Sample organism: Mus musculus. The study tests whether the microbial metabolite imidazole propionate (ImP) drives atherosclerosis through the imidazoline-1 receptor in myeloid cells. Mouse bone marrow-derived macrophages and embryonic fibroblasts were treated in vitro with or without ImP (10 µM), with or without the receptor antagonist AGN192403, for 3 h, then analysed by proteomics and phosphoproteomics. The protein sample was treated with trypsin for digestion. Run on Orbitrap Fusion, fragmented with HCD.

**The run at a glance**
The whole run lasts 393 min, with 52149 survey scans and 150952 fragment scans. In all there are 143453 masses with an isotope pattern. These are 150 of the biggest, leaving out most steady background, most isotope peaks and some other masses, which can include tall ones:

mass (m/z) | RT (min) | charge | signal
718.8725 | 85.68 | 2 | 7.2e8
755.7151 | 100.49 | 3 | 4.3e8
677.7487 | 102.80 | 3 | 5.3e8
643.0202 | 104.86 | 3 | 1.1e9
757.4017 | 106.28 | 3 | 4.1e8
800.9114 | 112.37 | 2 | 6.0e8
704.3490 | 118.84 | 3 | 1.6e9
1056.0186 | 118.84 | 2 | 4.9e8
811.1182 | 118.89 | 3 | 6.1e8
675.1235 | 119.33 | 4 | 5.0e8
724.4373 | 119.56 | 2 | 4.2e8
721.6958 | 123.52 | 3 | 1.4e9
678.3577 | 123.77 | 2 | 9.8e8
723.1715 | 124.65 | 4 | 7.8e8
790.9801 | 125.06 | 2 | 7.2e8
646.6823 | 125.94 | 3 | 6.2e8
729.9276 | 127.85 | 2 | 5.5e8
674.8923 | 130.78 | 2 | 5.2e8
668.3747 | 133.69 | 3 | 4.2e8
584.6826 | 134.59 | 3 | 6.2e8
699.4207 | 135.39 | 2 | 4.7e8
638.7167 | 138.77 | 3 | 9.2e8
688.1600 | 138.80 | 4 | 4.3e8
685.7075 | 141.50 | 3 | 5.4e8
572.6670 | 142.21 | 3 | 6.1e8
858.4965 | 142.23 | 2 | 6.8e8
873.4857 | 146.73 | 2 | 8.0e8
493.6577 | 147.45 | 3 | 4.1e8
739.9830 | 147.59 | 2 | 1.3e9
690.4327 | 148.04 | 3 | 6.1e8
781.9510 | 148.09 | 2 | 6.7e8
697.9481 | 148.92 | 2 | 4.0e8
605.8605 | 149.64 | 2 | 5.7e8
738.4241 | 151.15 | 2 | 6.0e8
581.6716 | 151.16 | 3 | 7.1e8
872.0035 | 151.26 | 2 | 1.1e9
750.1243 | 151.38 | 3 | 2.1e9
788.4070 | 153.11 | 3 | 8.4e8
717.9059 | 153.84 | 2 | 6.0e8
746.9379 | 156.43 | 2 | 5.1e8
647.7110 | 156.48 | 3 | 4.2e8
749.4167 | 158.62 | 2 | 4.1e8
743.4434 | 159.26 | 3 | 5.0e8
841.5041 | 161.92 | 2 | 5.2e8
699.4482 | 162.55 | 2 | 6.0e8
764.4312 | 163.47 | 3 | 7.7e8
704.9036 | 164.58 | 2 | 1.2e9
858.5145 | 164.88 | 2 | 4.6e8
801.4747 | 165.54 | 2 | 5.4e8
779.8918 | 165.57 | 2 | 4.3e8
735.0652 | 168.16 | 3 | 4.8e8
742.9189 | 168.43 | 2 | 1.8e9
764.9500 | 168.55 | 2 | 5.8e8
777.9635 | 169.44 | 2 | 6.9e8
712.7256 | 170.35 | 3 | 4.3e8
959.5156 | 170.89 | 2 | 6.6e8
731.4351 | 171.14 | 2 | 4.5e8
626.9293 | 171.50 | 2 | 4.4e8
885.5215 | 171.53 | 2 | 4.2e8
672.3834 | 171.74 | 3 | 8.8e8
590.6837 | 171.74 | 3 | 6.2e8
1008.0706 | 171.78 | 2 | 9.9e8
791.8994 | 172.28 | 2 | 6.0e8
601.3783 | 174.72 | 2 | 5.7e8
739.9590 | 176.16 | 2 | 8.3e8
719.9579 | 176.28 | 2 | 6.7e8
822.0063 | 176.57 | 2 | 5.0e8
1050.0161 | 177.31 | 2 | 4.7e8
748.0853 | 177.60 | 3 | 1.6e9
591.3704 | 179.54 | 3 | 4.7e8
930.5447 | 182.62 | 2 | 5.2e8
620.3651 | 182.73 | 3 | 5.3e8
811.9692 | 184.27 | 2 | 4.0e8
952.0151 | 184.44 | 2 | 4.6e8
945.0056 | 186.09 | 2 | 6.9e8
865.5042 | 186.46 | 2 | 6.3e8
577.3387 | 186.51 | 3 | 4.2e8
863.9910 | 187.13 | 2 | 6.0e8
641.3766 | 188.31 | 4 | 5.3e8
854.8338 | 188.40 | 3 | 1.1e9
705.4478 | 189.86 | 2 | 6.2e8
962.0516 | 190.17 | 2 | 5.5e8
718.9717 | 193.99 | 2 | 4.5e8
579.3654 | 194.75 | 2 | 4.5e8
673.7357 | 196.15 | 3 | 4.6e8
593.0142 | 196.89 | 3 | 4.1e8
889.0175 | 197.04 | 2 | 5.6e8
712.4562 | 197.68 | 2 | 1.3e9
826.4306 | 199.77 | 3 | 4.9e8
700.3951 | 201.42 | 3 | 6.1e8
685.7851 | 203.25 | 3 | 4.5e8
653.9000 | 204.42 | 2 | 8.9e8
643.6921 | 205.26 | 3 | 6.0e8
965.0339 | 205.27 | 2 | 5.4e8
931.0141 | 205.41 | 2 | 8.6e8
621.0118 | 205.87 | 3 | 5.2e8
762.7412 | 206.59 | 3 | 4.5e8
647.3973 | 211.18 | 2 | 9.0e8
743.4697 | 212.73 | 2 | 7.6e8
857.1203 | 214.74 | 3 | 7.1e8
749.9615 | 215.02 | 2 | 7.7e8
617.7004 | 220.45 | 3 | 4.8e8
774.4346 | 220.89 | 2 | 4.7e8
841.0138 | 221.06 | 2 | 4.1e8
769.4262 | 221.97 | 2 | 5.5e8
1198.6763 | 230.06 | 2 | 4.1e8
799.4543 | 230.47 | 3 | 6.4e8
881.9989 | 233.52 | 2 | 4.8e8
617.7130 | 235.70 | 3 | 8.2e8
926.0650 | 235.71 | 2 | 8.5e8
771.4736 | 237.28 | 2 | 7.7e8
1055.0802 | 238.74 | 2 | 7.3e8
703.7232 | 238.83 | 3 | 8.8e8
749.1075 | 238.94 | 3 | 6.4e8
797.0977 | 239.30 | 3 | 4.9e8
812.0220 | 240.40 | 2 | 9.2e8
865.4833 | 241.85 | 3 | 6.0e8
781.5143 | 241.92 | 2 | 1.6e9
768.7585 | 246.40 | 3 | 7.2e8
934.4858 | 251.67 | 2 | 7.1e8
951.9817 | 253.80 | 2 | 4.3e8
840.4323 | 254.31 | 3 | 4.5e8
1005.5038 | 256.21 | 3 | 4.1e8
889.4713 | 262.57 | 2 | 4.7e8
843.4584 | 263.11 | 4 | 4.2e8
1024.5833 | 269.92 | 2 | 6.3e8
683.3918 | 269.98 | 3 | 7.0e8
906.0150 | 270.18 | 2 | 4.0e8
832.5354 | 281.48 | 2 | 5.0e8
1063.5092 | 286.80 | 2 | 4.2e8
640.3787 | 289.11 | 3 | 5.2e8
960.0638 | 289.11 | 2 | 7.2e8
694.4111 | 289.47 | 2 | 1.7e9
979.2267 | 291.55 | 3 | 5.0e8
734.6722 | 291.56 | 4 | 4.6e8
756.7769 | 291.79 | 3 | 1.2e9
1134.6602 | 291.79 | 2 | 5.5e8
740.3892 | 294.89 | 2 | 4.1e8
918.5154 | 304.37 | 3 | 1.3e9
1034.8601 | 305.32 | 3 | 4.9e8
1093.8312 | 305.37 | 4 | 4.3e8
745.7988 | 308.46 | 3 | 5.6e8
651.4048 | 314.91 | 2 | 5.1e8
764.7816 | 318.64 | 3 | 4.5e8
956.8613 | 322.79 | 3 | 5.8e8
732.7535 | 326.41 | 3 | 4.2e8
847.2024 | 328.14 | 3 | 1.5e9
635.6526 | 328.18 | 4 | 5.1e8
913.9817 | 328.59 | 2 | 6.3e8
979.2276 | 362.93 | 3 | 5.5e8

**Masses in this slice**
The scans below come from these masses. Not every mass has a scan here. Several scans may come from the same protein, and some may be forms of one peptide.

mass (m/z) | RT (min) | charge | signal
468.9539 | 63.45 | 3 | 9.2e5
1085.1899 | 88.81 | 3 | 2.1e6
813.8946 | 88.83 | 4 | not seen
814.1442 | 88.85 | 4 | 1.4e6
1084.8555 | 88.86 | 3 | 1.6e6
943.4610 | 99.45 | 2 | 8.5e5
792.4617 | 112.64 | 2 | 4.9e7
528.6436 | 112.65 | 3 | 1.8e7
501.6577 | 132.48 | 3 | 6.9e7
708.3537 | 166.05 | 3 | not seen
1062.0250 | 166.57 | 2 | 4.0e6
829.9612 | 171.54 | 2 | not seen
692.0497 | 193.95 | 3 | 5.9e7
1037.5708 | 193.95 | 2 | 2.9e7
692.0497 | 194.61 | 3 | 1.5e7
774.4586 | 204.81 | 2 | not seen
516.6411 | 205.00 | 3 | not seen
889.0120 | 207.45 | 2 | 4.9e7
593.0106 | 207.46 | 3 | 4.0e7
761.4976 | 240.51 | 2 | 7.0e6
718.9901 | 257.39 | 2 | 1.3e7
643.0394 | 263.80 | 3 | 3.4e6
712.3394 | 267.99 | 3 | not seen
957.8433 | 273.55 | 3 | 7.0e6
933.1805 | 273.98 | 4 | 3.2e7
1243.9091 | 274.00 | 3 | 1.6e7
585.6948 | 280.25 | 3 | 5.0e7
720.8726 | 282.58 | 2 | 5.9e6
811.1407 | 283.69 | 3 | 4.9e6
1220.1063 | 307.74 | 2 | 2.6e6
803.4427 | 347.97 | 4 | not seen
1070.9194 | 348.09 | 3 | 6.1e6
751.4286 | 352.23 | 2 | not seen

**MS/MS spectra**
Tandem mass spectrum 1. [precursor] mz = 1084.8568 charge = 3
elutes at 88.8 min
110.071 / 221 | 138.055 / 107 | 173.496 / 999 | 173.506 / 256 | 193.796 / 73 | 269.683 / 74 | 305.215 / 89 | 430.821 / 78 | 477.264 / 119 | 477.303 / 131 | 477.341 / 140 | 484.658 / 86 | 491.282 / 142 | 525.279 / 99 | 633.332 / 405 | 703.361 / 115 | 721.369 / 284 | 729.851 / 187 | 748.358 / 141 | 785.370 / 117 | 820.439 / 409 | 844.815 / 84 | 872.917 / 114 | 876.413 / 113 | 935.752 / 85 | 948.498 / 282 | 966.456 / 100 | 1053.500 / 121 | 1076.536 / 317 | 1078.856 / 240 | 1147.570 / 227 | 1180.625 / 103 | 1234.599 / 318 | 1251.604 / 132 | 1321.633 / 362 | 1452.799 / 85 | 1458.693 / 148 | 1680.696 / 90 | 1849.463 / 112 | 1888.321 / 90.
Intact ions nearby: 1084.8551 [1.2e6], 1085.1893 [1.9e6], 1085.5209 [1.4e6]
Top candidate: (+304.21)-ADETVQTSDGSISAQHSSASLQDSVNASR [99%]
Assigned peaks:
633.332 → y6
748.358 → y7
876.413 → y8
1076.536 → y10
1147.570 → y11
1234.599 → y12
1321.633 → y13
1458.693 → y14
729.851 → y14²⁺
872.917 → y17²⁺
491.282 → b2
721.369 → b4
820.439 → b5
948.498 → b6
1251.604 → b9
1053.500 → b18²⁺
785.370 → y15-NH3²⁺
703.361 → b4-H2O
1078.856 → p-H2O³⁺
110.071 → imm H
305.215 → tag ion

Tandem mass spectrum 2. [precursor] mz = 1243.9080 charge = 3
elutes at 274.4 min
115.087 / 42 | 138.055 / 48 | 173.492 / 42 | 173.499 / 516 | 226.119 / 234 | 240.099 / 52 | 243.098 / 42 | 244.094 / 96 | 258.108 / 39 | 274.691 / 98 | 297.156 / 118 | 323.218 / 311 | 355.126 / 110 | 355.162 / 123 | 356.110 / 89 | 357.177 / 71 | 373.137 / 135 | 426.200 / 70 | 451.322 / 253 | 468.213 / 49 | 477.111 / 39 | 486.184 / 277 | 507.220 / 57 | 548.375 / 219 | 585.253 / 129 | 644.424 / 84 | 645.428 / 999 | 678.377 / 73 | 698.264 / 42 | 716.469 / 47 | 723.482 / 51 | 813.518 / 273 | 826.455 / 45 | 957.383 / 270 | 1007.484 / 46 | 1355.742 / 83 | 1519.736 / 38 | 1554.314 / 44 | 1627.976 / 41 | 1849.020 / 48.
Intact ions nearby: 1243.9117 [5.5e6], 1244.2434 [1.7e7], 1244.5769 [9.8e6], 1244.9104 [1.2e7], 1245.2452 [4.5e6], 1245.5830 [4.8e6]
Top candidate: (+42.01)-AEQDVENELLDYDEDEEPQAPQESTPAPPK(+304.21) [90%]
Assigned peaks:
451.322 → y1
548.375 → y2
274.691 → y2²⁺
645.428 → y3
323.218 → y3²⁺
716.469 → y4
813.518 → y5
1355.742 → y10
678.377 → y10²⁺
826.455 → y13²⁺
243.098 → b2
486.184 → b4
585.253 → b5
957.383 → b8
226.119 → int. PQ
240.099 → int. EQ-H2O
244.094 → int. QD
258.108 → int. EQ
297.156 → int. PQA
355.126 → int. EQD-H2O
355.162 → int. EPQ
357.177 → int. NEL
373.137 → int. EQD
426.200 → int. EPQA

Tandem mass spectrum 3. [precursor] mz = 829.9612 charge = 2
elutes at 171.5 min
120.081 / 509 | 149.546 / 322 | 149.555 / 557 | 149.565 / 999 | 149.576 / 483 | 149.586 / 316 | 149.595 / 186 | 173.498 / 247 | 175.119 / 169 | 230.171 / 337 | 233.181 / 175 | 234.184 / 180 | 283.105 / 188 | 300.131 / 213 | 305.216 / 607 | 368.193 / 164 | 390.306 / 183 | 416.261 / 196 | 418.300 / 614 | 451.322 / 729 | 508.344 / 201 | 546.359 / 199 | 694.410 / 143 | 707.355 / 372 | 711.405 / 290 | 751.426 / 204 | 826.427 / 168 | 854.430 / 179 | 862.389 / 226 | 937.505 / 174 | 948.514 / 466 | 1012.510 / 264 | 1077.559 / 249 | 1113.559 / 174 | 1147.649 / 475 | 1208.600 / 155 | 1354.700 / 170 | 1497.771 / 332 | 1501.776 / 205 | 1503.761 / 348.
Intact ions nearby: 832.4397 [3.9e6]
Top candidate: (+304.21)-LQTWDEMK(+304.21) [99%]
Assigned peaks:
451.322 → y1
711.405 → y3
826.427 → y4
1012.510 → y5
1113.559 → y6
418.300 → b1
546.359 → b2
948.514 → b5
1077.559 → b6
1208.600 → b7
390.306 → a1
305.216 → tag ion

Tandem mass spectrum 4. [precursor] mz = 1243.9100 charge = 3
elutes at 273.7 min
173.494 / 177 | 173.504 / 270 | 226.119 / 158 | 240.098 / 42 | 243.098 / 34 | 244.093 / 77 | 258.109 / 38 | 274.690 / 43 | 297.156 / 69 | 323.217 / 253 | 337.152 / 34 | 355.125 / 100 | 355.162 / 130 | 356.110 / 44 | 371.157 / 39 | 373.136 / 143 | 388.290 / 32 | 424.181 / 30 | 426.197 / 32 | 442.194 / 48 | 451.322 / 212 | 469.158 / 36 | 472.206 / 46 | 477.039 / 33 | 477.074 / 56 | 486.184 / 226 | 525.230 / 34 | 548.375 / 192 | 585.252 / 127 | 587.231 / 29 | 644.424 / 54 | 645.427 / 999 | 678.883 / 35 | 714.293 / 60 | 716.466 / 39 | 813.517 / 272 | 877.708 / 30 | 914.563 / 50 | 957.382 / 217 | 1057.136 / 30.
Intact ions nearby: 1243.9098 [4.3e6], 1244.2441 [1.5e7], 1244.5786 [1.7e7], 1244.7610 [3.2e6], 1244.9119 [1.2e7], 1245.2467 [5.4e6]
Same precursor as scan 2. Shared peaks include that scan's b8, y1, y2, y2²⁺, y3, y3²⁺, y4 and y5.
Top candidate: (+42.01)-AEQDVENELLDYDEDEEPQAPQESTPAPPK(+304.21) [90%]
Assigned peaks:
451.322 → y1
548.375 → y2
274.690 → y2²⁺
645.427 → y3
323.217 → y3²⁺
716.466 → y4
813.517 → y5
914.563 → y6
243.098 → b2
371.157 → b3
486.184 → b4
585.252 → b5
714.293 → b6
957.382 → b8
469.158 → b4-NH3
226.119 → int. PQ
240.098 → int. EQ-H2O
244.093 → int. QD
258.109 → int. EQ
297.156 → int. PQA
337.152 → int. EPQ-H2O
355.125 → int. EQD-H2O
355.162 → int. EPQ
373.136 → int. EQD
426.197 → int. EPQA
442.194 → int. PQES
472.206 → int. EQDV

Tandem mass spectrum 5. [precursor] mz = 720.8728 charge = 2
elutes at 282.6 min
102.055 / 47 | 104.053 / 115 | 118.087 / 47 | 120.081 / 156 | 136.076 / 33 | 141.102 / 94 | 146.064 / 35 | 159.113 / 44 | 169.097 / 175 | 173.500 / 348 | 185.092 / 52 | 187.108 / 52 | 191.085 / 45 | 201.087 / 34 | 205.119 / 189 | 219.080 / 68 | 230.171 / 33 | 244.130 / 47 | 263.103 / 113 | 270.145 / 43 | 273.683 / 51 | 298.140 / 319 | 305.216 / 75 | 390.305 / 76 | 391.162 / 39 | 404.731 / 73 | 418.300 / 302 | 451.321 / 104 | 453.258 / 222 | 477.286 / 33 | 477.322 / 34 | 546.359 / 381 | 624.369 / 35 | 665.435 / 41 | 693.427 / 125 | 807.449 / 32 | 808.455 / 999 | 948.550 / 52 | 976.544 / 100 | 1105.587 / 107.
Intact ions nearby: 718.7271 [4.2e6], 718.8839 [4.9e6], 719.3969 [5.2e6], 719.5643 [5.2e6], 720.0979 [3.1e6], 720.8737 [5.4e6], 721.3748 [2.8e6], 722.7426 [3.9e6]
Top candidate: (+304.21)-IQFDPAEMSV [99%]
Assigned peaks:
118.087 → y1
205.119 → y2
418.300 → b1
546.359 → b2
693.427 → b3
808.455 → b4
976.544 → b6
1105.587 → b7
187.108 → y2-H2O
390.305 → a1
665.435 → a3
948.550 → a6
141.102 → int. PA-CO
169.097 → int. PA
191.085 → int. MS-CO
201.087 → int. AE
219.080 → int. MS
263.103 → int. FD
298.140 → int. PAE
391.162 → int. QFD
102.055 → imm E
104.053 → imm M
120.081 → imm F
305.216 → tag ion

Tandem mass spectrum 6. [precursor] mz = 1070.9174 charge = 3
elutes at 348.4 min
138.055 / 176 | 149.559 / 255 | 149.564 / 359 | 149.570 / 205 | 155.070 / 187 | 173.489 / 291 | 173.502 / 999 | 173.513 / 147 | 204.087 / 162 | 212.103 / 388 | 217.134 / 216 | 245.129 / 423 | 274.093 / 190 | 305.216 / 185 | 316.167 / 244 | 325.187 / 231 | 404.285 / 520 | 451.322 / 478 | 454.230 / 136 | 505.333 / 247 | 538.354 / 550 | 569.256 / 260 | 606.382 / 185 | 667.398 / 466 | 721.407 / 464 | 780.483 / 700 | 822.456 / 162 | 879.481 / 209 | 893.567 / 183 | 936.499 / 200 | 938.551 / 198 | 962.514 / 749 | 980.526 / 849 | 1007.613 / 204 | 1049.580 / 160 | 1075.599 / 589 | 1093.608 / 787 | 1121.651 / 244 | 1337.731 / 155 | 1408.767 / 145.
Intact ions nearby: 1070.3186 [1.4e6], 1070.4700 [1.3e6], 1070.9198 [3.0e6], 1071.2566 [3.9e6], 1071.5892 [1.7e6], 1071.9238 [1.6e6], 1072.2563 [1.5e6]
Top candidate: (+304.21)-VTTDTGTIPFAPNLEDINNILESK(+304.21) [99%]
Assigned peaks:
451.322 → y1
538.354 → y2
667.398 → y3
780.483 → y4
893.567 → y5
1007.613 → y6
1121.651 → y7
936.499 → y23³⁺
404.285 → b1
505.333 → b2
606.382 → b3
721.407 → b4
822.456 → b5
879.481 → b6
980.526 → b7
1093.608 → b8
1337.731 → b10
1408.767 → b11
962.514 → b7-H2O
1075.599 → b8-H2O
212.103 → int. PN
217.134 → int. PF-CO
245.129 → int. PF
316.167 → int. PFA
325.187 → int. PNL
454.230 → int. PNLE
569.256 → int. PNLED
305.216 → tag ion

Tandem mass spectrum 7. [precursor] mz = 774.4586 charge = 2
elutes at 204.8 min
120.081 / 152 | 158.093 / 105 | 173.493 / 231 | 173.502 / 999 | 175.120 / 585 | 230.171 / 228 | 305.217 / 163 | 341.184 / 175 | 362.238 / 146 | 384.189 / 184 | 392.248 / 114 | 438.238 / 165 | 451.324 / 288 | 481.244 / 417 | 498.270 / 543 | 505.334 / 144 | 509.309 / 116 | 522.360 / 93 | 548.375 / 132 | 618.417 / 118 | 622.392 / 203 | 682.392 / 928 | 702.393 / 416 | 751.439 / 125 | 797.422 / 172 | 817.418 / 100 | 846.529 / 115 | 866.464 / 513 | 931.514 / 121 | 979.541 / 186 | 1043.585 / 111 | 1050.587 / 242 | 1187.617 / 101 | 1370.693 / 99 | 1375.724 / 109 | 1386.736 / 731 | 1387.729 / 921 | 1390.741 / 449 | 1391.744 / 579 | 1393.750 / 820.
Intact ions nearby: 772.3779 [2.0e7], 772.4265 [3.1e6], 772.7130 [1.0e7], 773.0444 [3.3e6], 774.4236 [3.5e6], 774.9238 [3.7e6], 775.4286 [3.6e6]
Top candidate: (+304.21)-SLLLDAASGQLR [90%]
Assigned peaks:
175.120 → y1
702.393 → y7
817.418 → y8
1043.585 → y10
392.248 → b1
505.334 → b2
618.417 → b3
846.529 → b5
158.093 → y1-NH3
305.217 → tag ion
Likely also present: (+304.21)-GFLEDLAPPER (2+), giving y4 498.270, b2 509.309, b3 622.392, y6 682.392, b4 751.439, y7 797.422, b5 866.464, b6 979.541, b7 1050.587

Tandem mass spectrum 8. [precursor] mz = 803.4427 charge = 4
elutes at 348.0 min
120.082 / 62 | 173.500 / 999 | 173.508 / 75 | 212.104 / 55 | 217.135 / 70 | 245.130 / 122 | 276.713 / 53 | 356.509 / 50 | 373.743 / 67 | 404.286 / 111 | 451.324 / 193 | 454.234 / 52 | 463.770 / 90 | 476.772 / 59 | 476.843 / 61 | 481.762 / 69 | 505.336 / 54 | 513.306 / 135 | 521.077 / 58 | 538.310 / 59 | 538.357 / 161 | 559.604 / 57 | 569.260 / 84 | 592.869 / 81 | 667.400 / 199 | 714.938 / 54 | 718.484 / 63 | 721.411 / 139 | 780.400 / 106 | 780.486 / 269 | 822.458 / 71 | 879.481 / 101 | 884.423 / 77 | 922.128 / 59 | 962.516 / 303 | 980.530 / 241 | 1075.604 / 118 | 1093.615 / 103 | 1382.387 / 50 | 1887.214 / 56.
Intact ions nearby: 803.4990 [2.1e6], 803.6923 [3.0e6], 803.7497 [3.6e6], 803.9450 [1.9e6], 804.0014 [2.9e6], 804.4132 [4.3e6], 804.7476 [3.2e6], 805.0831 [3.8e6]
The same neutral mass as scan 6, in a different charge state and at about the same time. The peaks in common include that scan's b5, b6, b7, b8, y1, y2, y3 and y4.
Top candidate: (+304.21)-VTTDTGTIPFAPNLEDINNILESK(+304.21) [90%]
Assigned peaks:
451.324 → y1
538.357 → y2
667.400 → y3
780.486 → y4
404.286 → b1
505.336 → b2
721.411 → b4
822.458 → b5
879.481 → b6
980.530 → b7
1093.615 → b8
962.516 → b7-H2O
1075.604 → b8-H2O
212.104 → int. PN
217.135 → int. PF-CO
245.130 → int. PF
454.234 → int. PNLE
569.260 → int. PNLED
120.082 → imm F

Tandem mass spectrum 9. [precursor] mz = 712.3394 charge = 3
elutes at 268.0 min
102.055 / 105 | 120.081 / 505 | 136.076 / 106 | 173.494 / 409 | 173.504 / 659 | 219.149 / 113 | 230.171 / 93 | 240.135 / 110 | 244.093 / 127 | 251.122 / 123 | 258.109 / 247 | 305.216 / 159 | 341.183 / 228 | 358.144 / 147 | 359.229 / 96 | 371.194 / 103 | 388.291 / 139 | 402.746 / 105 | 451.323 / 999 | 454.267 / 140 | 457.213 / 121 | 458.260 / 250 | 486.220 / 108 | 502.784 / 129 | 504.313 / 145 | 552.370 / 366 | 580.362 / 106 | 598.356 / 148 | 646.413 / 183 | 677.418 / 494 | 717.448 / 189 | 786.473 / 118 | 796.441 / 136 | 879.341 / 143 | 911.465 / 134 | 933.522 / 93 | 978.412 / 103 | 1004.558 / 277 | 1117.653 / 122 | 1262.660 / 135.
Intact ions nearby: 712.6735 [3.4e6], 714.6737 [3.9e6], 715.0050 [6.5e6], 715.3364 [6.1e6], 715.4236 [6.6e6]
Top candidate: FMQDPMEVFVDDETK(+304.21) [90%]
Assigned peaks:
451.323 → y1
552.370 → y2
796.441 → y4
911.465 → y5
879.341 → b7
978.412 → b8
251.122 → a2
358.144 → int. PME
457.213 → int. PMEV
102.055 → imm E
120.081 → imm F
305.216 → tag ion

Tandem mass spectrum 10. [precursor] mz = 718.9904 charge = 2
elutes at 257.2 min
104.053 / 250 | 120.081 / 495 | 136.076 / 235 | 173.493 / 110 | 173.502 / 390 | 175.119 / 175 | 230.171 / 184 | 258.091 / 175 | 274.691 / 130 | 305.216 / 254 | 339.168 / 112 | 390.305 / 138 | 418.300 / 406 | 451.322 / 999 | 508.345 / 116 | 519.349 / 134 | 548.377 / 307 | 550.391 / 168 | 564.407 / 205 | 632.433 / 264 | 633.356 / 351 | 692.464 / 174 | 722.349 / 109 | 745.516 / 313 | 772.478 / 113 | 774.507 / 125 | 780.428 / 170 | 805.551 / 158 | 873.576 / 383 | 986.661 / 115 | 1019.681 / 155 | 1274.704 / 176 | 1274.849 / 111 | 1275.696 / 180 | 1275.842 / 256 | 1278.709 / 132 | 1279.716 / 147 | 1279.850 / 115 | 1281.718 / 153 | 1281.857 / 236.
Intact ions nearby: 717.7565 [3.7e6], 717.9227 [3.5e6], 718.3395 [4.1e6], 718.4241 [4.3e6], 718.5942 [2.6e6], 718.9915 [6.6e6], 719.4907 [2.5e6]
Top candidate: (+304.21)-LTLLQLK(+304.21) [99%]
Assigned peaks:
451.322 → y1
564.407 → y2
692.464 → y3
805.551 → y4
1019.681 → y6
418.300 → b1
519.349 → b2
632.433 → b3
745.516 → b4
873.576 → b5
986.661 → b6
390.305 → a1
305.216 → tag ion

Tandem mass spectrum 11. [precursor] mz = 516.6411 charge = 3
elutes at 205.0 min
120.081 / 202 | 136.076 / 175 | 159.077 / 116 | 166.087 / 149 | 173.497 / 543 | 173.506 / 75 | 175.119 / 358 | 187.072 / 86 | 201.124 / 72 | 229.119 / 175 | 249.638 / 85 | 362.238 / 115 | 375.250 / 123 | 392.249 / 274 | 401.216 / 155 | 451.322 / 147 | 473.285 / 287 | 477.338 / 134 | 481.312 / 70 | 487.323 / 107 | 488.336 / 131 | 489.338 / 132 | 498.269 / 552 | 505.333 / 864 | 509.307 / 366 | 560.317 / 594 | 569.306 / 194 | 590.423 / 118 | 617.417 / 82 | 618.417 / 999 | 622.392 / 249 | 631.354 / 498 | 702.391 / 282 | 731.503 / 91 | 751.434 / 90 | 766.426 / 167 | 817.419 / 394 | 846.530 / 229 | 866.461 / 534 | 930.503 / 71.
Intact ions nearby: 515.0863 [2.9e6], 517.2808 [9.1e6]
The same neutral mass as scan 7, in a different charge state and at about the same time. Recurring here: scan 7's b1, b2, b3, b5, y1, y7 and y8.
Top candidate: (+304.21)-SLLLDAASGQLR [99%]
Assigned peaks:
175.119 → y1
473.285 → y4
560.317 → y5
631.354 → y6
702.391 → y7
817.419 → y8
930.503 → y9
392.249 → b1
505.333 → b2
618.417 → b3
731.503 → b4
846.530 → b5
487.323 → b2-H2O
477.338 → a2
590.423 → a3
159.077 → int. AS
187.072 → int. DA
201.124 → int. LD-CO
229.119 → int. LD

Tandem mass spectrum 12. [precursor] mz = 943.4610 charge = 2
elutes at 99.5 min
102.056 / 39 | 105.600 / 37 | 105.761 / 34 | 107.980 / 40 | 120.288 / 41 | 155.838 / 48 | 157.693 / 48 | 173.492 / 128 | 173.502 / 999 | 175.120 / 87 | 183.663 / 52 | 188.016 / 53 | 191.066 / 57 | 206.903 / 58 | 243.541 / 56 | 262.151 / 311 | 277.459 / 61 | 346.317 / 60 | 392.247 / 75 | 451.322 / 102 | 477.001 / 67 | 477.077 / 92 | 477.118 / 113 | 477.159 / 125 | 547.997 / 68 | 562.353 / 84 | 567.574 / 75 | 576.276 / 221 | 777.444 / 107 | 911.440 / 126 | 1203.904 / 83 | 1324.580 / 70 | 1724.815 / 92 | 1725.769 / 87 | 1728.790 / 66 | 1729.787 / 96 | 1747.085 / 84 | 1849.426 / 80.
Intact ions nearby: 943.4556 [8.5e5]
Top candidate: (+304.21)-SGLSQSMSIDAQDSR [90%]
Assigned peaks:
175.120 → y1
262.151 → y2
576.276 → y5
1324.580 → y12
392.247 → b1
562.353 → b3
777.444 → b5

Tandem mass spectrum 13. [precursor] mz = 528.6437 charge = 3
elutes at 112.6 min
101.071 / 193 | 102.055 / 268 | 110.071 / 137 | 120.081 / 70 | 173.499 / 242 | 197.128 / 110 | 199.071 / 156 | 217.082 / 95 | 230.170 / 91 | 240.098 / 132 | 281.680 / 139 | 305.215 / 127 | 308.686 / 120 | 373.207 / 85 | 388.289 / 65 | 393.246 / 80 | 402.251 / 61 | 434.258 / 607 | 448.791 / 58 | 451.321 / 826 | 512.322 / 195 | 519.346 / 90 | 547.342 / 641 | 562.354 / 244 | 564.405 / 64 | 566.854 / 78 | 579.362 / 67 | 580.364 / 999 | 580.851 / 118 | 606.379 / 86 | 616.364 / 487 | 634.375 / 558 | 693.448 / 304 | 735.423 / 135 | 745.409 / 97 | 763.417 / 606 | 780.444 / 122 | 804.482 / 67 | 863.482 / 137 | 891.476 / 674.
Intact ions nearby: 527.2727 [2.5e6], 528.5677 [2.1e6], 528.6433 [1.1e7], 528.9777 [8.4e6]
Top candidate: (+304.21)-ELSEQIEK(+304.21) [99%]
Assigned peaks:
451.321 → y1
580.364 → y2
693.448 → y3
434.258 → b1
547.342 → b2
634.375 → b3
763.417 → b4
891.476 → b5
562.354 → y2-H2O
281.680 → y2-H2O²⁺
804.482 → y4-NH3
402.251 → y4-H2O²⁺
616.364 → b3-H2O
745.409 → b4-H2O
519.346 → a2
606.379 → a3
735.423 → a4
863.482 → a5
199.071 → int. SE-H2O
217.082 → int. SE
101.071 → imm Q
102.055 → imm E
305.215 → tag ion

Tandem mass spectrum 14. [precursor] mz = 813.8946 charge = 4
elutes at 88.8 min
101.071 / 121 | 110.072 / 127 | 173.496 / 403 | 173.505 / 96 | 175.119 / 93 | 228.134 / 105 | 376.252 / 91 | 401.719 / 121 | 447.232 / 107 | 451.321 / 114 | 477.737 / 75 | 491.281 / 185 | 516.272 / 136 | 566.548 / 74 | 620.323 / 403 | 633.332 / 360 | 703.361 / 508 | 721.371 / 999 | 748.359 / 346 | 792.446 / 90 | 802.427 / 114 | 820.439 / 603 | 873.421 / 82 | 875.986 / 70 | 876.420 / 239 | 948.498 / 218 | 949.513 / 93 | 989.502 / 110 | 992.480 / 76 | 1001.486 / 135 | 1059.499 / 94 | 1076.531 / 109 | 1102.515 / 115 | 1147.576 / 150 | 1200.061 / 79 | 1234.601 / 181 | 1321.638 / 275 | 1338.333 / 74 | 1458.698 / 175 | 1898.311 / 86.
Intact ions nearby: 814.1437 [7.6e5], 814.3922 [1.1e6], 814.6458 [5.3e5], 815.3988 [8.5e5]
The same neutral mass as scan 1, in a different charge state and at about the same time. The peaks in common include that scan's y6, y7, y8, y10, y11, y12, y13 and y14.
Top candidate: (+304.21)-ADETVQTSDGSISAQHSSASLQDSVNASR [99%]
Assigned peaks:
175.119 → y1
447.232 → y4
633.332 → y6
748.359 → y7
876.420 → y8
989.502 → y9
1076.531 → y10
1147.576 → y11
1234.601 → y12
1321.638 → y13
1458.698 → y14
1001.486 → y20²⁺
1102.515 → y22²⁺
376.252 → b1
491.281 → b2
620.323 → b3
721.371 → b4
820.439 → b5
948.498 → b6
992.480 → y20-H2O²⁺
703.361 → b4-H2O
802.427 → b5-H2O
792.446 → a5
228.134 → int. VQ
101.071 → imm Q
110.072 → imm H

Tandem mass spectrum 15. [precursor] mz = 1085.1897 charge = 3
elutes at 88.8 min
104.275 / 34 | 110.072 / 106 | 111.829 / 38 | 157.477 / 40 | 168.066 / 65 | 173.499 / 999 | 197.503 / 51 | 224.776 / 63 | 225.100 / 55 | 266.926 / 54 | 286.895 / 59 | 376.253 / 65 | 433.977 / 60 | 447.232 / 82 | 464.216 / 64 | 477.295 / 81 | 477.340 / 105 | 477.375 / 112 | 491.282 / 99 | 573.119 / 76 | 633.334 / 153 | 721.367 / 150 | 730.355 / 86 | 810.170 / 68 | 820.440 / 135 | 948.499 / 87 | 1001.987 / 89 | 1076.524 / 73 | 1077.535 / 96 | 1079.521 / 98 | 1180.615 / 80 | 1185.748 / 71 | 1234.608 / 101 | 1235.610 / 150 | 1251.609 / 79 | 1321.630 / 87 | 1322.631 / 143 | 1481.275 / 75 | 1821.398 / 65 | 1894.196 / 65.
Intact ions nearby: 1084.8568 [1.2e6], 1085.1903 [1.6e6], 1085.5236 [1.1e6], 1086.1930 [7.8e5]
Top candidate: (+304.21)-ADETVQTSDGSISAQHSSASLQDSVNASR with an M+1 precursor [40%]; or (+304.21)-ADETVQTSDGSISAQHSSASLQ(+0.98)DSVNASR [35%]; or (+304.21)-ADETVQTSDGSISAQ(+0.98)HSSASLQDSVNASR [5%]
Assigned peaks (first sequence):
447.232 → y4
633.334 → y6
1234.608 → y12
1321.630 → y13
376.253 → b1
491.282 → b2
721.367 → b4
820.440 → b5
948.499 → b6
1251.609 → b9
730.355 → y7-H2O
110.072 → imm H
1235.610 → y12 isotope
1322.631 → y13 isotope

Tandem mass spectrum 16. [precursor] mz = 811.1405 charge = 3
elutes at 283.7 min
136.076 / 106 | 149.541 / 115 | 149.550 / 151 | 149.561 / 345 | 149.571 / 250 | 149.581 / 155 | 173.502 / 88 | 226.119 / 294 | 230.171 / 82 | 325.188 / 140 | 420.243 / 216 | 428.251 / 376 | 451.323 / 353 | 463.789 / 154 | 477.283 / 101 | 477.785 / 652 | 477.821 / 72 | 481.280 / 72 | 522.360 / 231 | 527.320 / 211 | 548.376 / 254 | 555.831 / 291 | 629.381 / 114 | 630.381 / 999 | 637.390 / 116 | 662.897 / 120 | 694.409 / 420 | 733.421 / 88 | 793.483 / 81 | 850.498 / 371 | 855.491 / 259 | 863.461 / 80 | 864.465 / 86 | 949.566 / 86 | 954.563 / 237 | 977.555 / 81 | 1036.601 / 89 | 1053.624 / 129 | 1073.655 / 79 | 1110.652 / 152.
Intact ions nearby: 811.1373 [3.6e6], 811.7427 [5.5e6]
Top candidate: (+304.21)-DPLPQVVGLTASVGVGDAK(+304.21) [99%]
Assigned peaks:
451.323 → y1
522.360 → y2
637.390 → y3
694.409 → y4
793.483 → y5
850.498 → y6
949.566 → y7
1036.601 → y8
420.243 → b1
630.381 → b3
855.491 → b5
954.563 → b6
1053.624 → b7
1110.652 → b8
226.119 → int. PQ
325.188 → int. PQV
481.280 → int. PQVVG

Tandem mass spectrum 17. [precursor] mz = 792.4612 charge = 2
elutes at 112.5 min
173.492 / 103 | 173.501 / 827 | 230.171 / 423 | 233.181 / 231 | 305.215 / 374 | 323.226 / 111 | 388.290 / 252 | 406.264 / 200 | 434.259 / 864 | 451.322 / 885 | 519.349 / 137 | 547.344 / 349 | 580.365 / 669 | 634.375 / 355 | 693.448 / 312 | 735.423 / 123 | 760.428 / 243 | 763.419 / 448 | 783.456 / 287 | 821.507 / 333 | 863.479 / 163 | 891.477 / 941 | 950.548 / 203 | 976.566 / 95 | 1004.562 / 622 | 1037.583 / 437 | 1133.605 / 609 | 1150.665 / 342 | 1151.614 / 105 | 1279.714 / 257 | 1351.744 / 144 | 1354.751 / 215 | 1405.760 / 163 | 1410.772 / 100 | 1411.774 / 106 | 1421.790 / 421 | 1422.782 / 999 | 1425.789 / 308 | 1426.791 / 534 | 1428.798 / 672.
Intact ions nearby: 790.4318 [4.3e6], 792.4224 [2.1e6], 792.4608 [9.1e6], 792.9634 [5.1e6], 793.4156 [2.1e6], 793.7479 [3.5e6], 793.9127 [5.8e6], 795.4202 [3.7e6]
Same neutral mass as scan 13, at another charge and at about the same time. The peaks in common include scan 13's b1, b2, b3, b4, b5, y1, y2 and y3.
Top candidate: (+304.21)-ELSEQIEK(+304.21) [99%]
Assigned peaks:
451.322 → y1
580.365 → y2
693.448 → y3
821.507 → y4
950.548 → y5
1037.583 → y6
1150.665 → y7
434.259 → b1
547.344 → b2
634.375 → b3
763.419 → b4
891.477 → b5
1004.562 → b6
1133.605 → b7
406.264 → a1
519.349 → a2
735.423 → a4
863.479 → a5
976.566 → a6
783.456 → p-H2O²⁺
305.215 → tag ion

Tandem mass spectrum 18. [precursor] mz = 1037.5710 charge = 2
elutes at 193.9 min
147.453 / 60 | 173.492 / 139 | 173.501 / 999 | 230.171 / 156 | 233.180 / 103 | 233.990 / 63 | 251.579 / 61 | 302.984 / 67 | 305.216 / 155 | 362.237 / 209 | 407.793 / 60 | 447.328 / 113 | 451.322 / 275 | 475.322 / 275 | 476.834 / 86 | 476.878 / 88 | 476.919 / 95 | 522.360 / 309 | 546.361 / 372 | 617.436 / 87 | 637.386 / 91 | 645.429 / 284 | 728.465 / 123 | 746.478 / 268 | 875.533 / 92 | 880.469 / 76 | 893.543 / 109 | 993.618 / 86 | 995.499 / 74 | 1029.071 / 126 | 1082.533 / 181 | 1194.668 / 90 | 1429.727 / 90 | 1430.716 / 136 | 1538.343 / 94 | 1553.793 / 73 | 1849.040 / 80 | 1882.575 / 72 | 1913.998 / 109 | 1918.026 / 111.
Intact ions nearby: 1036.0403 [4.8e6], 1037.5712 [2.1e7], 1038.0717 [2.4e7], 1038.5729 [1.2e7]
Top candidate: (+304.21)-GLAVTFVSDENDAK(+304.21) [99%]
Assigned peaks:
451.322 → y1
522.360 → y2
637.386 → y3
880.469 → y5
995.499 → y6
1082.533 → y7
1429.727 → y10
362.237 → b1
475.322 → b2
546.361 → b3
645.429 → b4
746.478 → b5
893.543 → b6
1194.668 → b9
728.465 → b5-H2O
875.533 → b6-H2O
447.328 → a2
617.436 → a4
1029.071 → p-NH3²⁺
305.216 → tag ion

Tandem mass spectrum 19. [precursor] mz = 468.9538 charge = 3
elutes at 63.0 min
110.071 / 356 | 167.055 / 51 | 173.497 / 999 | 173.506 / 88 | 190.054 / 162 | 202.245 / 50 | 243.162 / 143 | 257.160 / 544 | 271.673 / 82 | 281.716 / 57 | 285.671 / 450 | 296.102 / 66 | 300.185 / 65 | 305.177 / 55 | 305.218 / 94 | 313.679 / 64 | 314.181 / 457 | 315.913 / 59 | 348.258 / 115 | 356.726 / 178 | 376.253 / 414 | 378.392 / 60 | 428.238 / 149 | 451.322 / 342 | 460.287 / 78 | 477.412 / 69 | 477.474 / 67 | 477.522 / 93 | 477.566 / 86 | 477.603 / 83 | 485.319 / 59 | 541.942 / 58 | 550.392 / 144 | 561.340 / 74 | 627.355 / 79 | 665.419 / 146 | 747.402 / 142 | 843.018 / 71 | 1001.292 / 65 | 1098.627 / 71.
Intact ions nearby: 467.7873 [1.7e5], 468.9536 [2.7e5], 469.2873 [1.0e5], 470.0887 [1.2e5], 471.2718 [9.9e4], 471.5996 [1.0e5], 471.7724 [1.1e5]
Top candidate: (+304.21)-AHGGIDVK(+304.21) [99%]
Assigned peaks:
451.322 → y1
550.392 → y2
665.419 → y3
376.253 → b1
257.160 → b2²⁺
285.671 → b3²⁺
627.355 → b4
314.181 → b4²⁺
428.238 → b6²⁺
305.177 → b4-H2O²⁺
348.258 → a1
485.319 → a2
110.071 → imm H
305.218 → tag ion

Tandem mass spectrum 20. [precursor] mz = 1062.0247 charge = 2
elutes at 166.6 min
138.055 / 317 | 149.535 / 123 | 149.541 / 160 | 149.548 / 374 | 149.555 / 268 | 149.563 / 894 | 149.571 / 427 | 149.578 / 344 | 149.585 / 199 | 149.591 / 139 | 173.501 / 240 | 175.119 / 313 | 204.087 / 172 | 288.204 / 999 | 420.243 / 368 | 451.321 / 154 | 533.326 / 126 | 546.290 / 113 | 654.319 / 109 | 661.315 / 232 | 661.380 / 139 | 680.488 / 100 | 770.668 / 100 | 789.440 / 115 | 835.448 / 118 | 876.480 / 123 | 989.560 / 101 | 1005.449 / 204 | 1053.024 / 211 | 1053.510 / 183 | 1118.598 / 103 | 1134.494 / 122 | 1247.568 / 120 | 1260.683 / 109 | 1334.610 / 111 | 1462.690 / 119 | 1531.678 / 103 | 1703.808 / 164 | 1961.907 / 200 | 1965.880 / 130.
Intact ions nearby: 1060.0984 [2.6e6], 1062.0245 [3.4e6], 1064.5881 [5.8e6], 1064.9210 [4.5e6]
Top candidate: (+304.21)-DLQQSIEAASDEEDLR [99%]
Assigned peaks:
175.119 → y1
288.204 → y2
661.315 → y5
1005.449 → y9
1134.494 → y10
1247.568 → y11
1334.610 → y12
1703.808 → y15
420.243 → b1
533.326 → b2
661.380 → b3
789.440 → b4
876.480 → b5
989.560 → b6
1118.598 → b7
1260.683 → b9
1053.024 → p-H2O²⁺
1053.510 → p-NH3²⁺

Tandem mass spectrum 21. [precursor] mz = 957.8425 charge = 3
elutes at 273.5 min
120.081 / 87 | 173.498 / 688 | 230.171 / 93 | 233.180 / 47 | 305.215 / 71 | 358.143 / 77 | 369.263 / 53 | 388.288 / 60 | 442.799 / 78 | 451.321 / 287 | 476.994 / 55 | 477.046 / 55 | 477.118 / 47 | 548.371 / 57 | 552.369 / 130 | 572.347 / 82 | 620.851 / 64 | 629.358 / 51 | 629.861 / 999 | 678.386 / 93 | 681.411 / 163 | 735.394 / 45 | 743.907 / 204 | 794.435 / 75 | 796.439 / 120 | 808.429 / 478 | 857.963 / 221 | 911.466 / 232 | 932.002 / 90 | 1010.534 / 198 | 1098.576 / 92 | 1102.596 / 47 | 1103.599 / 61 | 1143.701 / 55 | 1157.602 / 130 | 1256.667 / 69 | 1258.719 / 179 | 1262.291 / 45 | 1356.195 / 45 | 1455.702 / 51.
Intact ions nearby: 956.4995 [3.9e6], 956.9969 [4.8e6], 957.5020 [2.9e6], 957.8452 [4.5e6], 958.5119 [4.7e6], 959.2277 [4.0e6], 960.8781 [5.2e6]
Relative to scan 9, the neutral mass is about 736.51 Da heavier. The peaks in common include that scan's y1, y2, y4 and y5.
Top candidate: (+304.21)-K(+304.21)FMQDPMEVFVDDETK(+304.21) [99%]
Assigned peaks:
451.321 → y1
552.369 → y2
681.411 → y3
796.439 → y4
911.466 → y5
1010.534 → y6
1157.602 → y7
1256.667 → y8
369.263 → b1²⁺
442.799 → b2²⁺
572.347 → b4²⁺
1258.719 → b5
629.861 → b5²⁺
678.386 → b6²⁺
743.907 → b7²⁺
808.429 → b8²⁺
857.963 → b9²⁺
620.851 → b5-H2O²⁺
735.394 → b7-NH3²⁺
358.143 → int. PME
120.081 → imm F
305.215 → tag ion

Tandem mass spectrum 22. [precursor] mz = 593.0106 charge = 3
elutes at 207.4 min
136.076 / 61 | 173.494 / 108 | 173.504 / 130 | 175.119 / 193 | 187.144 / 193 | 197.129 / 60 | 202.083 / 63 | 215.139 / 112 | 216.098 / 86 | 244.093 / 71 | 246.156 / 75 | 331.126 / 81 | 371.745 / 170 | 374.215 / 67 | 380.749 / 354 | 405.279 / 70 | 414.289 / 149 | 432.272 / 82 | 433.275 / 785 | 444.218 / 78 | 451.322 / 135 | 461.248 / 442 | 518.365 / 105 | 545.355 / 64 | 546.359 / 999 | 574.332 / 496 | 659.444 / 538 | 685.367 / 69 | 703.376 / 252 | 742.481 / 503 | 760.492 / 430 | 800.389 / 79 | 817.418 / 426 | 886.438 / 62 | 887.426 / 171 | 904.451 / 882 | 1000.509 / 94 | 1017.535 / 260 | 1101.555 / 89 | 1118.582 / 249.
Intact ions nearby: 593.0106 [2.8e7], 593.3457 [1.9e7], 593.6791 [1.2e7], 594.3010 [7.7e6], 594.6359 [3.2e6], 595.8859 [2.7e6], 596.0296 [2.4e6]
Top candidate: (+304.21)-QLLTLSNELSQAR [99%]
Assigned peaks:
175.119 → y1
246.156 → y2
374.215 → y3
461.248 → y4
574.332 → y5
703.376 → y6
817.418 → y7
904.451 → y8
1017.535 → y9
1118.582 → y10
433.275 → b1
546.359 → b2
659.444 → b3
760.492 → b4
444.218 → y4-NH3
685.367 → y6-H2O
800.389 → y7-NH3
886.438 → y8-H2O
887.426 → y8-NH3
1000.509 → y9-NH3
1101.555 → y10-NH3
742.481 → b4-H2O
405.279 → a1
518.365 → a2
187.144 → int. LT-CO
197.129 → int. LT-H2O
202.083 → int. SN
215.139 → int. LT
216.098 → int. SQ
244.093 → int. NE
331.126 → int. SNE

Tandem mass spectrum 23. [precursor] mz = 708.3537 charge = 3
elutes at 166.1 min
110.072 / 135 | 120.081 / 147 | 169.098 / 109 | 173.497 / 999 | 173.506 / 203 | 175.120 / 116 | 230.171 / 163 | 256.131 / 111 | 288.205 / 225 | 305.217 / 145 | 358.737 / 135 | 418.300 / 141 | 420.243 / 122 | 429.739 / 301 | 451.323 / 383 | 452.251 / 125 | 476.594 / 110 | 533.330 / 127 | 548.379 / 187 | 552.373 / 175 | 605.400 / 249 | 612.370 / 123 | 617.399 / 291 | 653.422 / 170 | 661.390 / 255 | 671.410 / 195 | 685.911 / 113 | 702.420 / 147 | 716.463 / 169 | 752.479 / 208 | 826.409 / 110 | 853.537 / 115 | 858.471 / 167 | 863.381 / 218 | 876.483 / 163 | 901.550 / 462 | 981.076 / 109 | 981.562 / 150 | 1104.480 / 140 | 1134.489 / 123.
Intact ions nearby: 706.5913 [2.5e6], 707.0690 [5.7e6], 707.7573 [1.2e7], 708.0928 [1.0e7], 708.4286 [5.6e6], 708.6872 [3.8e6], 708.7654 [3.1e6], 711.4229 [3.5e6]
Same neutral mass as scan 20, in a different charge state. Shared peaks include scan 20's b1, b2, b3, b5, y1 and y2.
Top candidate: (+304.21)-DLQQSIEAASDEEDLR [99%]
Assigned peaks:
175.120 → y1
288.205 → y2
863.381 → y7
420.243 → b1
533.330 → b2
661.390 → b3
876.483 → b5
858.471 → b5-H2O
305.217 → tag ion

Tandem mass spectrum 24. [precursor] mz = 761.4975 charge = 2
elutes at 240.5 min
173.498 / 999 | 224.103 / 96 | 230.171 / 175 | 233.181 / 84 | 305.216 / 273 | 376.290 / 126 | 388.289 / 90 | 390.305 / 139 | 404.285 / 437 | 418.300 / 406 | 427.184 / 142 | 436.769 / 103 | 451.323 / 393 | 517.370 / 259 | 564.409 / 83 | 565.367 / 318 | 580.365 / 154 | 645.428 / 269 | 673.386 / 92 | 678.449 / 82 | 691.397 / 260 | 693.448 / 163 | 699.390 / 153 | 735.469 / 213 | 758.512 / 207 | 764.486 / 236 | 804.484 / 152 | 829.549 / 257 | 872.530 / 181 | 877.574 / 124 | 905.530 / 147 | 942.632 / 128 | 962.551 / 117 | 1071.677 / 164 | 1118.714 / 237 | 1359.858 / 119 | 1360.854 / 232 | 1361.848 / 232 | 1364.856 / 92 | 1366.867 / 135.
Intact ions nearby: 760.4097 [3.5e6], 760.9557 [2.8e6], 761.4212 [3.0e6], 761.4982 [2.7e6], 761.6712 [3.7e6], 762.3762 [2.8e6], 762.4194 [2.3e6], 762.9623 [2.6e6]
Top candidate: (+304.21)-VLQLALEK(+304.21) [99%]
Assigned peaks:
451.323 → y1
580.365 → y2
693.448 → y3
764.486 → y4
877.574 → y5
1118.714 → y7
404.285 → b1
517.370 → b2
645.428 → b3
758.512 → b4
829.549 → b5
942.632 → b6
1071.677 → b7
376.290 → a1
305.216 → tag ion
Likely also present: (+304.21)-IEGSITGPSVEIGTPDVDVHGLGGK(+304.21) (4+), giving y3 565.367, y4 678.449, b4 691.397, y5 735.469, b5 804.484, y6 872.530, b6 905.530, b7 962.551

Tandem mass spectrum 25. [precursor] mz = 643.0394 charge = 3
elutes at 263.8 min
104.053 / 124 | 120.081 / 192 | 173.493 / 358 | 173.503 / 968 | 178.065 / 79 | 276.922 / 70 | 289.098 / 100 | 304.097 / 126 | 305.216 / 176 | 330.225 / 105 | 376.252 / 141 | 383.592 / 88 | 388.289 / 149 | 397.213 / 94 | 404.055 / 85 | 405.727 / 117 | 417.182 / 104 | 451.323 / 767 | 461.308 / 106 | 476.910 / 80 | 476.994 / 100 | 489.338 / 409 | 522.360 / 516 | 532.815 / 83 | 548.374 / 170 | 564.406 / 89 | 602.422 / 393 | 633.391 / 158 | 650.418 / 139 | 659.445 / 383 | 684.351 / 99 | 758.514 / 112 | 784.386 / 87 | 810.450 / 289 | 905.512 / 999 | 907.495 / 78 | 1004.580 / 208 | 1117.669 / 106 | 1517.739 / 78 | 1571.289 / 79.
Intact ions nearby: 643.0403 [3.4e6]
Top candidate: (+304.21)-AILGMDVLC(+57.02)QAK(+304.21) [99%]
Assigned peaks:
451.323 → y1
522.360 → y2
650.418 → y3
810.450 → y4
405.727 → y4²⁺
376.252 → b1
489.338 → b2
602.422 → b3
659.445 → b4
905.512 → b6
1004.580 → b7
1117.669 → b8
633.391 → y3-NH3
397.213 → y4-NH3²⁺
289.098 → int. C(+57.02)Q
304.097 → int. GMD
417.182 → int. LGMD
104.053 → imm M
305.216 → tag ion

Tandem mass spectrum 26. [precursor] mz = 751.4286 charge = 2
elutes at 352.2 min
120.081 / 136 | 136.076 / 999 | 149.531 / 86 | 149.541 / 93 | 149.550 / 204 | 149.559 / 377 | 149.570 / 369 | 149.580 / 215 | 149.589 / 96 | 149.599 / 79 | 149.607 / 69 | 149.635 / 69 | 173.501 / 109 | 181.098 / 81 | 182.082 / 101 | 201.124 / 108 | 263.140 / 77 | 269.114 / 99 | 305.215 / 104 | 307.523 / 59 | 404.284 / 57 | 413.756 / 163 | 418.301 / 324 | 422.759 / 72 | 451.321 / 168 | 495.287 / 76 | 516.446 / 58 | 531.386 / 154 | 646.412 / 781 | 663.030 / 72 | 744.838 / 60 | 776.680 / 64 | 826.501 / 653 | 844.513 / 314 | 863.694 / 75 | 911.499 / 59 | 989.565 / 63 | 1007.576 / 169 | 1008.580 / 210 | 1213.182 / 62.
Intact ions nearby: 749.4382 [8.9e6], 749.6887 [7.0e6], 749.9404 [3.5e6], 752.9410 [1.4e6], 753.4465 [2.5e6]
Top candidate: (+304.21)-ILDPTYILSY [99%]
Assigned peaks:
182.082 → y1
269.114 → y2
495.287 → y4
418.301 → b1
531.386 → b2
646.412 → b3
844.513 → b5
1007.576 → b6
826.501 → b5-H2O
989.565 → b6-H2O
201.124 → int. LS
136.076 → imm Y
305.215 → tag ion
1008.580 → b6 isotope

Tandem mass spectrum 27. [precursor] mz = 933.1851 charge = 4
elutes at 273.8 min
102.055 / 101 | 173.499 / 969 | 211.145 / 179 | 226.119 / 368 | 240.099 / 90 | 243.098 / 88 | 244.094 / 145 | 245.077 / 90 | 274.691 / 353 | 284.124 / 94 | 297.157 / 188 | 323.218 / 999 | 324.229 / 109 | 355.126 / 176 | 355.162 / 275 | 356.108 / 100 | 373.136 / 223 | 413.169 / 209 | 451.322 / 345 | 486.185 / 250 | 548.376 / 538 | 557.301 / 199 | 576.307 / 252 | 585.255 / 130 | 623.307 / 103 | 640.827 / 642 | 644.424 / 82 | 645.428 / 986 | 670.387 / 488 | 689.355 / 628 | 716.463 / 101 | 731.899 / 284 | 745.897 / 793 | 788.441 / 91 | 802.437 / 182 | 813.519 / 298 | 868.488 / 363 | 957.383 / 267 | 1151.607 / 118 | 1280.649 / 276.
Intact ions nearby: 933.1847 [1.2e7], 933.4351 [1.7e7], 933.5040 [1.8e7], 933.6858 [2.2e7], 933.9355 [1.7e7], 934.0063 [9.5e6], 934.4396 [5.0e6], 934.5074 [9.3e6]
Same neutral mass as scan 4, in a different charge state and at about the same time. Recurring here: that scan's b8, y1, y2, y2²⁺, y3, y3²⁺, y4 and y5.
Top candidate: (+42.01)-AEQDVENELLDYDEDEEPQAPQESTPAPPK(+304.21) [90%]
Assigned peaks:
451.322 → y1
548.376 → y2
274.691 → y2²⁺
645.428 → y3
323.218 → y3²⁺
716.463 → y4
813.519 → y5
243.098 → b2
486.185 → b4
585.255 → b5
957.383 → b8
297.157 → int. PQA
355.126 → int. EQD-H2O
355.162 → int. EPQ
373.136 → int. EQD
102.055 → imm E

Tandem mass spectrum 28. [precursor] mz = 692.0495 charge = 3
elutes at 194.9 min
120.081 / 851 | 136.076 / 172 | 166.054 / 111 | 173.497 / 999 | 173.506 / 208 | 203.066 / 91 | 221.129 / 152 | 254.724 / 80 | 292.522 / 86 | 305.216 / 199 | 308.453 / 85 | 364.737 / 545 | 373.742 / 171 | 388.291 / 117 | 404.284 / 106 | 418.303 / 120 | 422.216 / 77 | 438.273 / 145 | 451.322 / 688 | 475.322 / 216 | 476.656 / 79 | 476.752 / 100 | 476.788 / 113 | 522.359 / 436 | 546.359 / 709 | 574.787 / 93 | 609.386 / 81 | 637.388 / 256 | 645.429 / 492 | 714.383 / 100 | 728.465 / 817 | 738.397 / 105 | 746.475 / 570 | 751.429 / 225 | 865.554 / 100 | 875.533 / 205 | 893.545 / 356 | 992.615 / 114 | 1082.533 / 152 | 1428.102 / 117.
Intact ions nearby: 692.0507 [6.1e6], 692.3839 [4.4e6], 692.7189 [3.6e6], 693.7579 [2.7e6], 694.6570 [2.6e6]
The same neutral mass as scan 18, at another charge. Recurring here: scan 18's b3, b4, b5, b6, y1, y2, y3 and y7.
Top candidate: (+304.21)-GLAVTFVSDENDAK(+304.21) [99%]
Assigned peaks:
451.322 → y1
522.359 → y2
637.388 → y3
751.429 → y4
1082.533 → y7
475.322 → b2
546.359 → b3
645.429 → b4
746.475 → b5
893.545 → b6
992.615 → b7
728.465 → b5-H2O
875.533 → b6-H2O
865.554 → a6
203.066 → int. SD
120.081 → imm F
305.216 → tag ion

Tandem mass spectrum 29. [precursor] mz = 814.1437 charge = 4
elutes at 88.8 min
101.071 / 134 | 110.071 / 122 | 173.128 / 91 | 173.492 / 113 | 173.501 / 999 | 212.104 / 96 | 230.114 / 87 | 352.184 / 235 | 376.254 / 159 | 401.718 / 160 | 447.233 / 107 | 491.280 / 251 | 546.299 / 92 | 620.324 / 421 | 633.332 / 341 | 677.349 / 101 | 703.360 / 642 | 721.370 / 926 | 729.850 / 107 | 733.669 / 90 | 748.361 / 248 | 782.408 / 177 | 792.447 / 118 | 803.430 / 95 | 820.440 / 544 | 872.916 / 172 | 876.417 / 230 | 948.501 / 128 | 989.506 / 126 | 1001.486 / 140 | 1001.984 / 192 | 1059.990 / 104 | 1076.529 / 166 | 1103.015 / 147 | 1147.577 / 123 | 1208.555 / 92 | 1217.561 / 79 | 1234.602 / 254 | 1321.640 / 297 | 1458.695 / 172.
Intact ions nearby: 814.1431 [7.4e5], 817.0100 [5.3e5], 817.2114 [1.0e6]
Top candidate: (+304.21)-ADETVQTSDGSISAQHSSASLQDSVNASR with an M+1 precursor [98%]
Assigned peaks:
447.233 → y4
546.299 → y5
633.332 → y6
748.361 → y7
876.417 → y8
989.506 → y9
1076.529 → y10
1147.577 → y11
1234.602 → y12
1321.640 → y13
1458.695 → y14
729.850 → y14²⁺
872.916 → y17²⁺
1001.486 → y20²⁺
376.254 → b1
491.280 → b2
620.324 → b3
721.370 → b4
820.440 → b5
948.501 → b6
1208.555 → y24-NH3²⁺
703.360 → b4-H2O
792.447 → a5
212.104 → int. QT-H2O
230.114 → int. QT
101.071 → imm Q
110.071 → imm H
1001.984 → y20²⁺ isotope

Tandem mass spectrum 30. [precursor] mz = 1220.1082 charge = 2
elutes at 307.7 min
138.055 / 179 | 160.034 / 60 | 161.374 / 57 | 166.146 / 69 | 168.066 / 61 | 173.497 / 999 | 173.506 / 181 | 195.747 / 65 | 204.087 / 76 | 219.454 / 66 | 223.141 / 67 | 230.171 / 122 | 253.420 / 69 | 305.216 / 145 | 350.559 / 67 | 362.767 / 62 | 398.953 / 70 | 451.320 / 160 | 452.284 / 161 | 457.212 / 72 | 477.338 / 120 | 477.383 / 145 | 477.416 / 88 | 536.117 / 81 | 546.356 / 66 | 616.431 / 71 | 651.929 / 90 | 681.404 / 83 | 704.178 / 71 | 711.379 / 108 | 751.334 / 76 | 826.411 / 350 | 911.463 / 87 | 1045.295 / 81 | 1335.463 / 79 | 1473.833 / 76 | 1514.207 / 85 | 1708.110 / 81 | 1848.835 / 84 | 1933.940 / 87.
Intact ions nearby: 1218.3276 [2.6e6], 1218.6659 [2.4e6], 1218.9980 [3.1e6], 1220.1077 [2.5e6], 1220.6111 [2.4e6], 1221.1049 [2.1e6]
Relative to scan 21, the neutral mass is about 432.30 Da lighter. The peaks in common include that scan's y1, y3 and y5. Moved by the same mass: that scan's b5 to 826.411 (b4 here).
Top candidate: (+304.21)-FMQDPMEVFVDDETK(+304.21) [90%]
Assigned peaks:
451.320 → y1
681.404 → y3
911.463 → y5
452.284 → b1
711.379 → b3
826.411 → b4
305.216 → tag ion

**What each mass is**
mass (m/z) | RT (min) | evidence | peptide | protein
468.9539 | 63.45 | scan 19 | (+304.21)-AHGGIDVK(+304.21) | Plbd2
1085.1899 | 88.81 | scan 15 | (+304.21)-ADETVQTSDGSISAQHSSASLQDSVNASR with an M+1 precursor (modification uncertain) | Cobll1
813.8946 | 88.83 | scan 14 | (+304.21)-ADETVQTSDGSISAQHSSASLQDSVNASR | Cobll1
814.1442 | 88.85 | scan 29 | (+304.21)-ADETVQTSDGSISAQHSSASLQDSVNASR with an M+1 precursor | Cobll1
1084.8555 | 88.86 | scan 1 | (+304.21)-ADETVQTSDGSISAQHSSASLQDSVNASR | Cobll1
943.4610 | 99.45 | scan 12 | (+304.21)-SGLSQSMSIDAQDSR | Cobll1
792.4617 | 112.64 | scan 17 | (+304.21)-ELSEQIEK(+304.21) | Ezr
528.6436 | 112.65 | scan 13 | (+304.21)-ELSEQIEK(+304.21) | Ezr
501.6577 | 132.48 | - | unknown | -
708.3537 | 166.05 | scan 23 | (+304.21)-DLQQSIEAASDEEDLR | Pacsin3
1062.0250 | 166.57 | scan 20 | (+304.21)-DLQQSIEAASDEEDLR | Pacsin3
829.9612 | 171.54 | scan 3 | (+304.21)-LQTWDEMK(+304.21) | Rigi
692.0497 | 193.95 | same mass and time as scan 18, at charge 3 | (+304.21)-GLAVTFVSDENDAK(+304.21) | Ddx39a
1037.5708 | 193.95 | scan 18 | (+304.21)-GLAVTFVSDENDAK(+304.21) | Ddx39a
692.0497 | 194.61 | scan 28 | (+304.21)-GLAVTFVSDENDAK(+304.21) | Ddx39a
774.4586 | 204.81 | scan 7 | (+304.21)-SLLLDAASGQLR | Plbd2
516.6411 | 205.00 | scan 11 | (+304.21)-SLLLDAASGQLR | Plbd2
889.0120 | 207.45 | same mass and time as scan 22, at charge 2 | (+304.21)-QLLTLSNELSQAR | Ezr
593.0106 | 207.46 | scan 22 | (+304.21)-QLLTLSNELSQAR | Ezr
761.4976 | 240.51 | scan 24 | (+304.21)-VLQLALEK(+304.21) | Rigi
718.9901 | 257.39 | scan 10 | (+304.21)-LTLLQLK(+304.21) | Plbd2
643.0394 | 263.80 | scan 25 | (+304.21)-AILGMDVLC(+57.02)QAK(+304.21) | Ddx39a (or a close relative)
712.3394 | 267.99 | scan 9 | FMQDPMEVFVDDETK(+304.21) | Ddx39a
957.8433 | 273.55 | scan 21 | (+304.21)-K(+304.21)FMQDPMEVFVDDETK(+304.21) | Ddx39a
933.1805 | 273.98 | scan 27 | (+42.01)-AEQDVENELLDYDEDEEPQAPQESTPAPPK(+304.21) | Ddx39a
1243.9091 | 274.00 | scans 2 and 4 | (+42.01)-AEQDVENELLDYDEDEEPQAPQESTPAPPK(+304.21) | Ddx39a
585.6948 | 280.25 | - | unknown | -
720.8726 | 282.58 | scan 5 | (+304.21)-IQFDPAEMSV | Rigi
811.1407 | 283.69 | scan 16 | (+304.21)-DPLPQVVGLTASVGVGDAK(+304.21) | Rigi
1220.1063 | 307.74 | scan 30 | (+304.21)-FMQDPMEVFVDDETK(+304.21) | Ddx39a
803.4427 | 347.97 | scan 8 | (+304.21)-VTTDTGTIPFAPNLEDINNILESK(+304.21) | Cobll1
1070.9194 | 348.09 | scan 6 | (+304.21)-VTTDTGTIPFAPNLEDINNILESK(+304.21) | Cobll1
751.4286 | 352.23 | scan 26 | (+304.21)-ILDPTYILSY | Rigi

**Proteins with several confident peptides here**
- Scans 1, 6, 8, 12, 14, 15 and 29: 3 peptides of Cordon-bleu protein-like 1 (Cobll1, Q3UMF0). These scans cover residues 711-739, 911-934 and 1259-1273 of its 1273 residues.
- Scans 2, 4, 9, 18, 21, 25, 27, 28 and 30: 5 peptides of ATP-dependent RNA helicase DDX39A (Ddx39a, Q8VDW0). These scans cover residues 2-31, 78-89, 240-255 and 384-397 of its 427 residues. 1 of the peptides could also come from a close relative.
- Scans 3, 5, 16, 24 and 26: 5 peptides of Antiviral innate immune response receptor RIG-I (Rigi, Q6Q899). These scans cover residues 19-28, 170-177, 401-419, 769-776 and 917-926 of its 926 residues.
- Scans 7, 10, 11 and 19: 3 peptides of Putative phospholipase B-like 2 (Plbd2, Q3TCN2). These scans cover residues 68-79, 189-195 and 532-539 of its 594 residues.
- Scans 13, 17 and 22: 2 peptides of Ezrin (Ezr, P26040). These scans cover residues 364-371 and 530-542 of its 586 residues.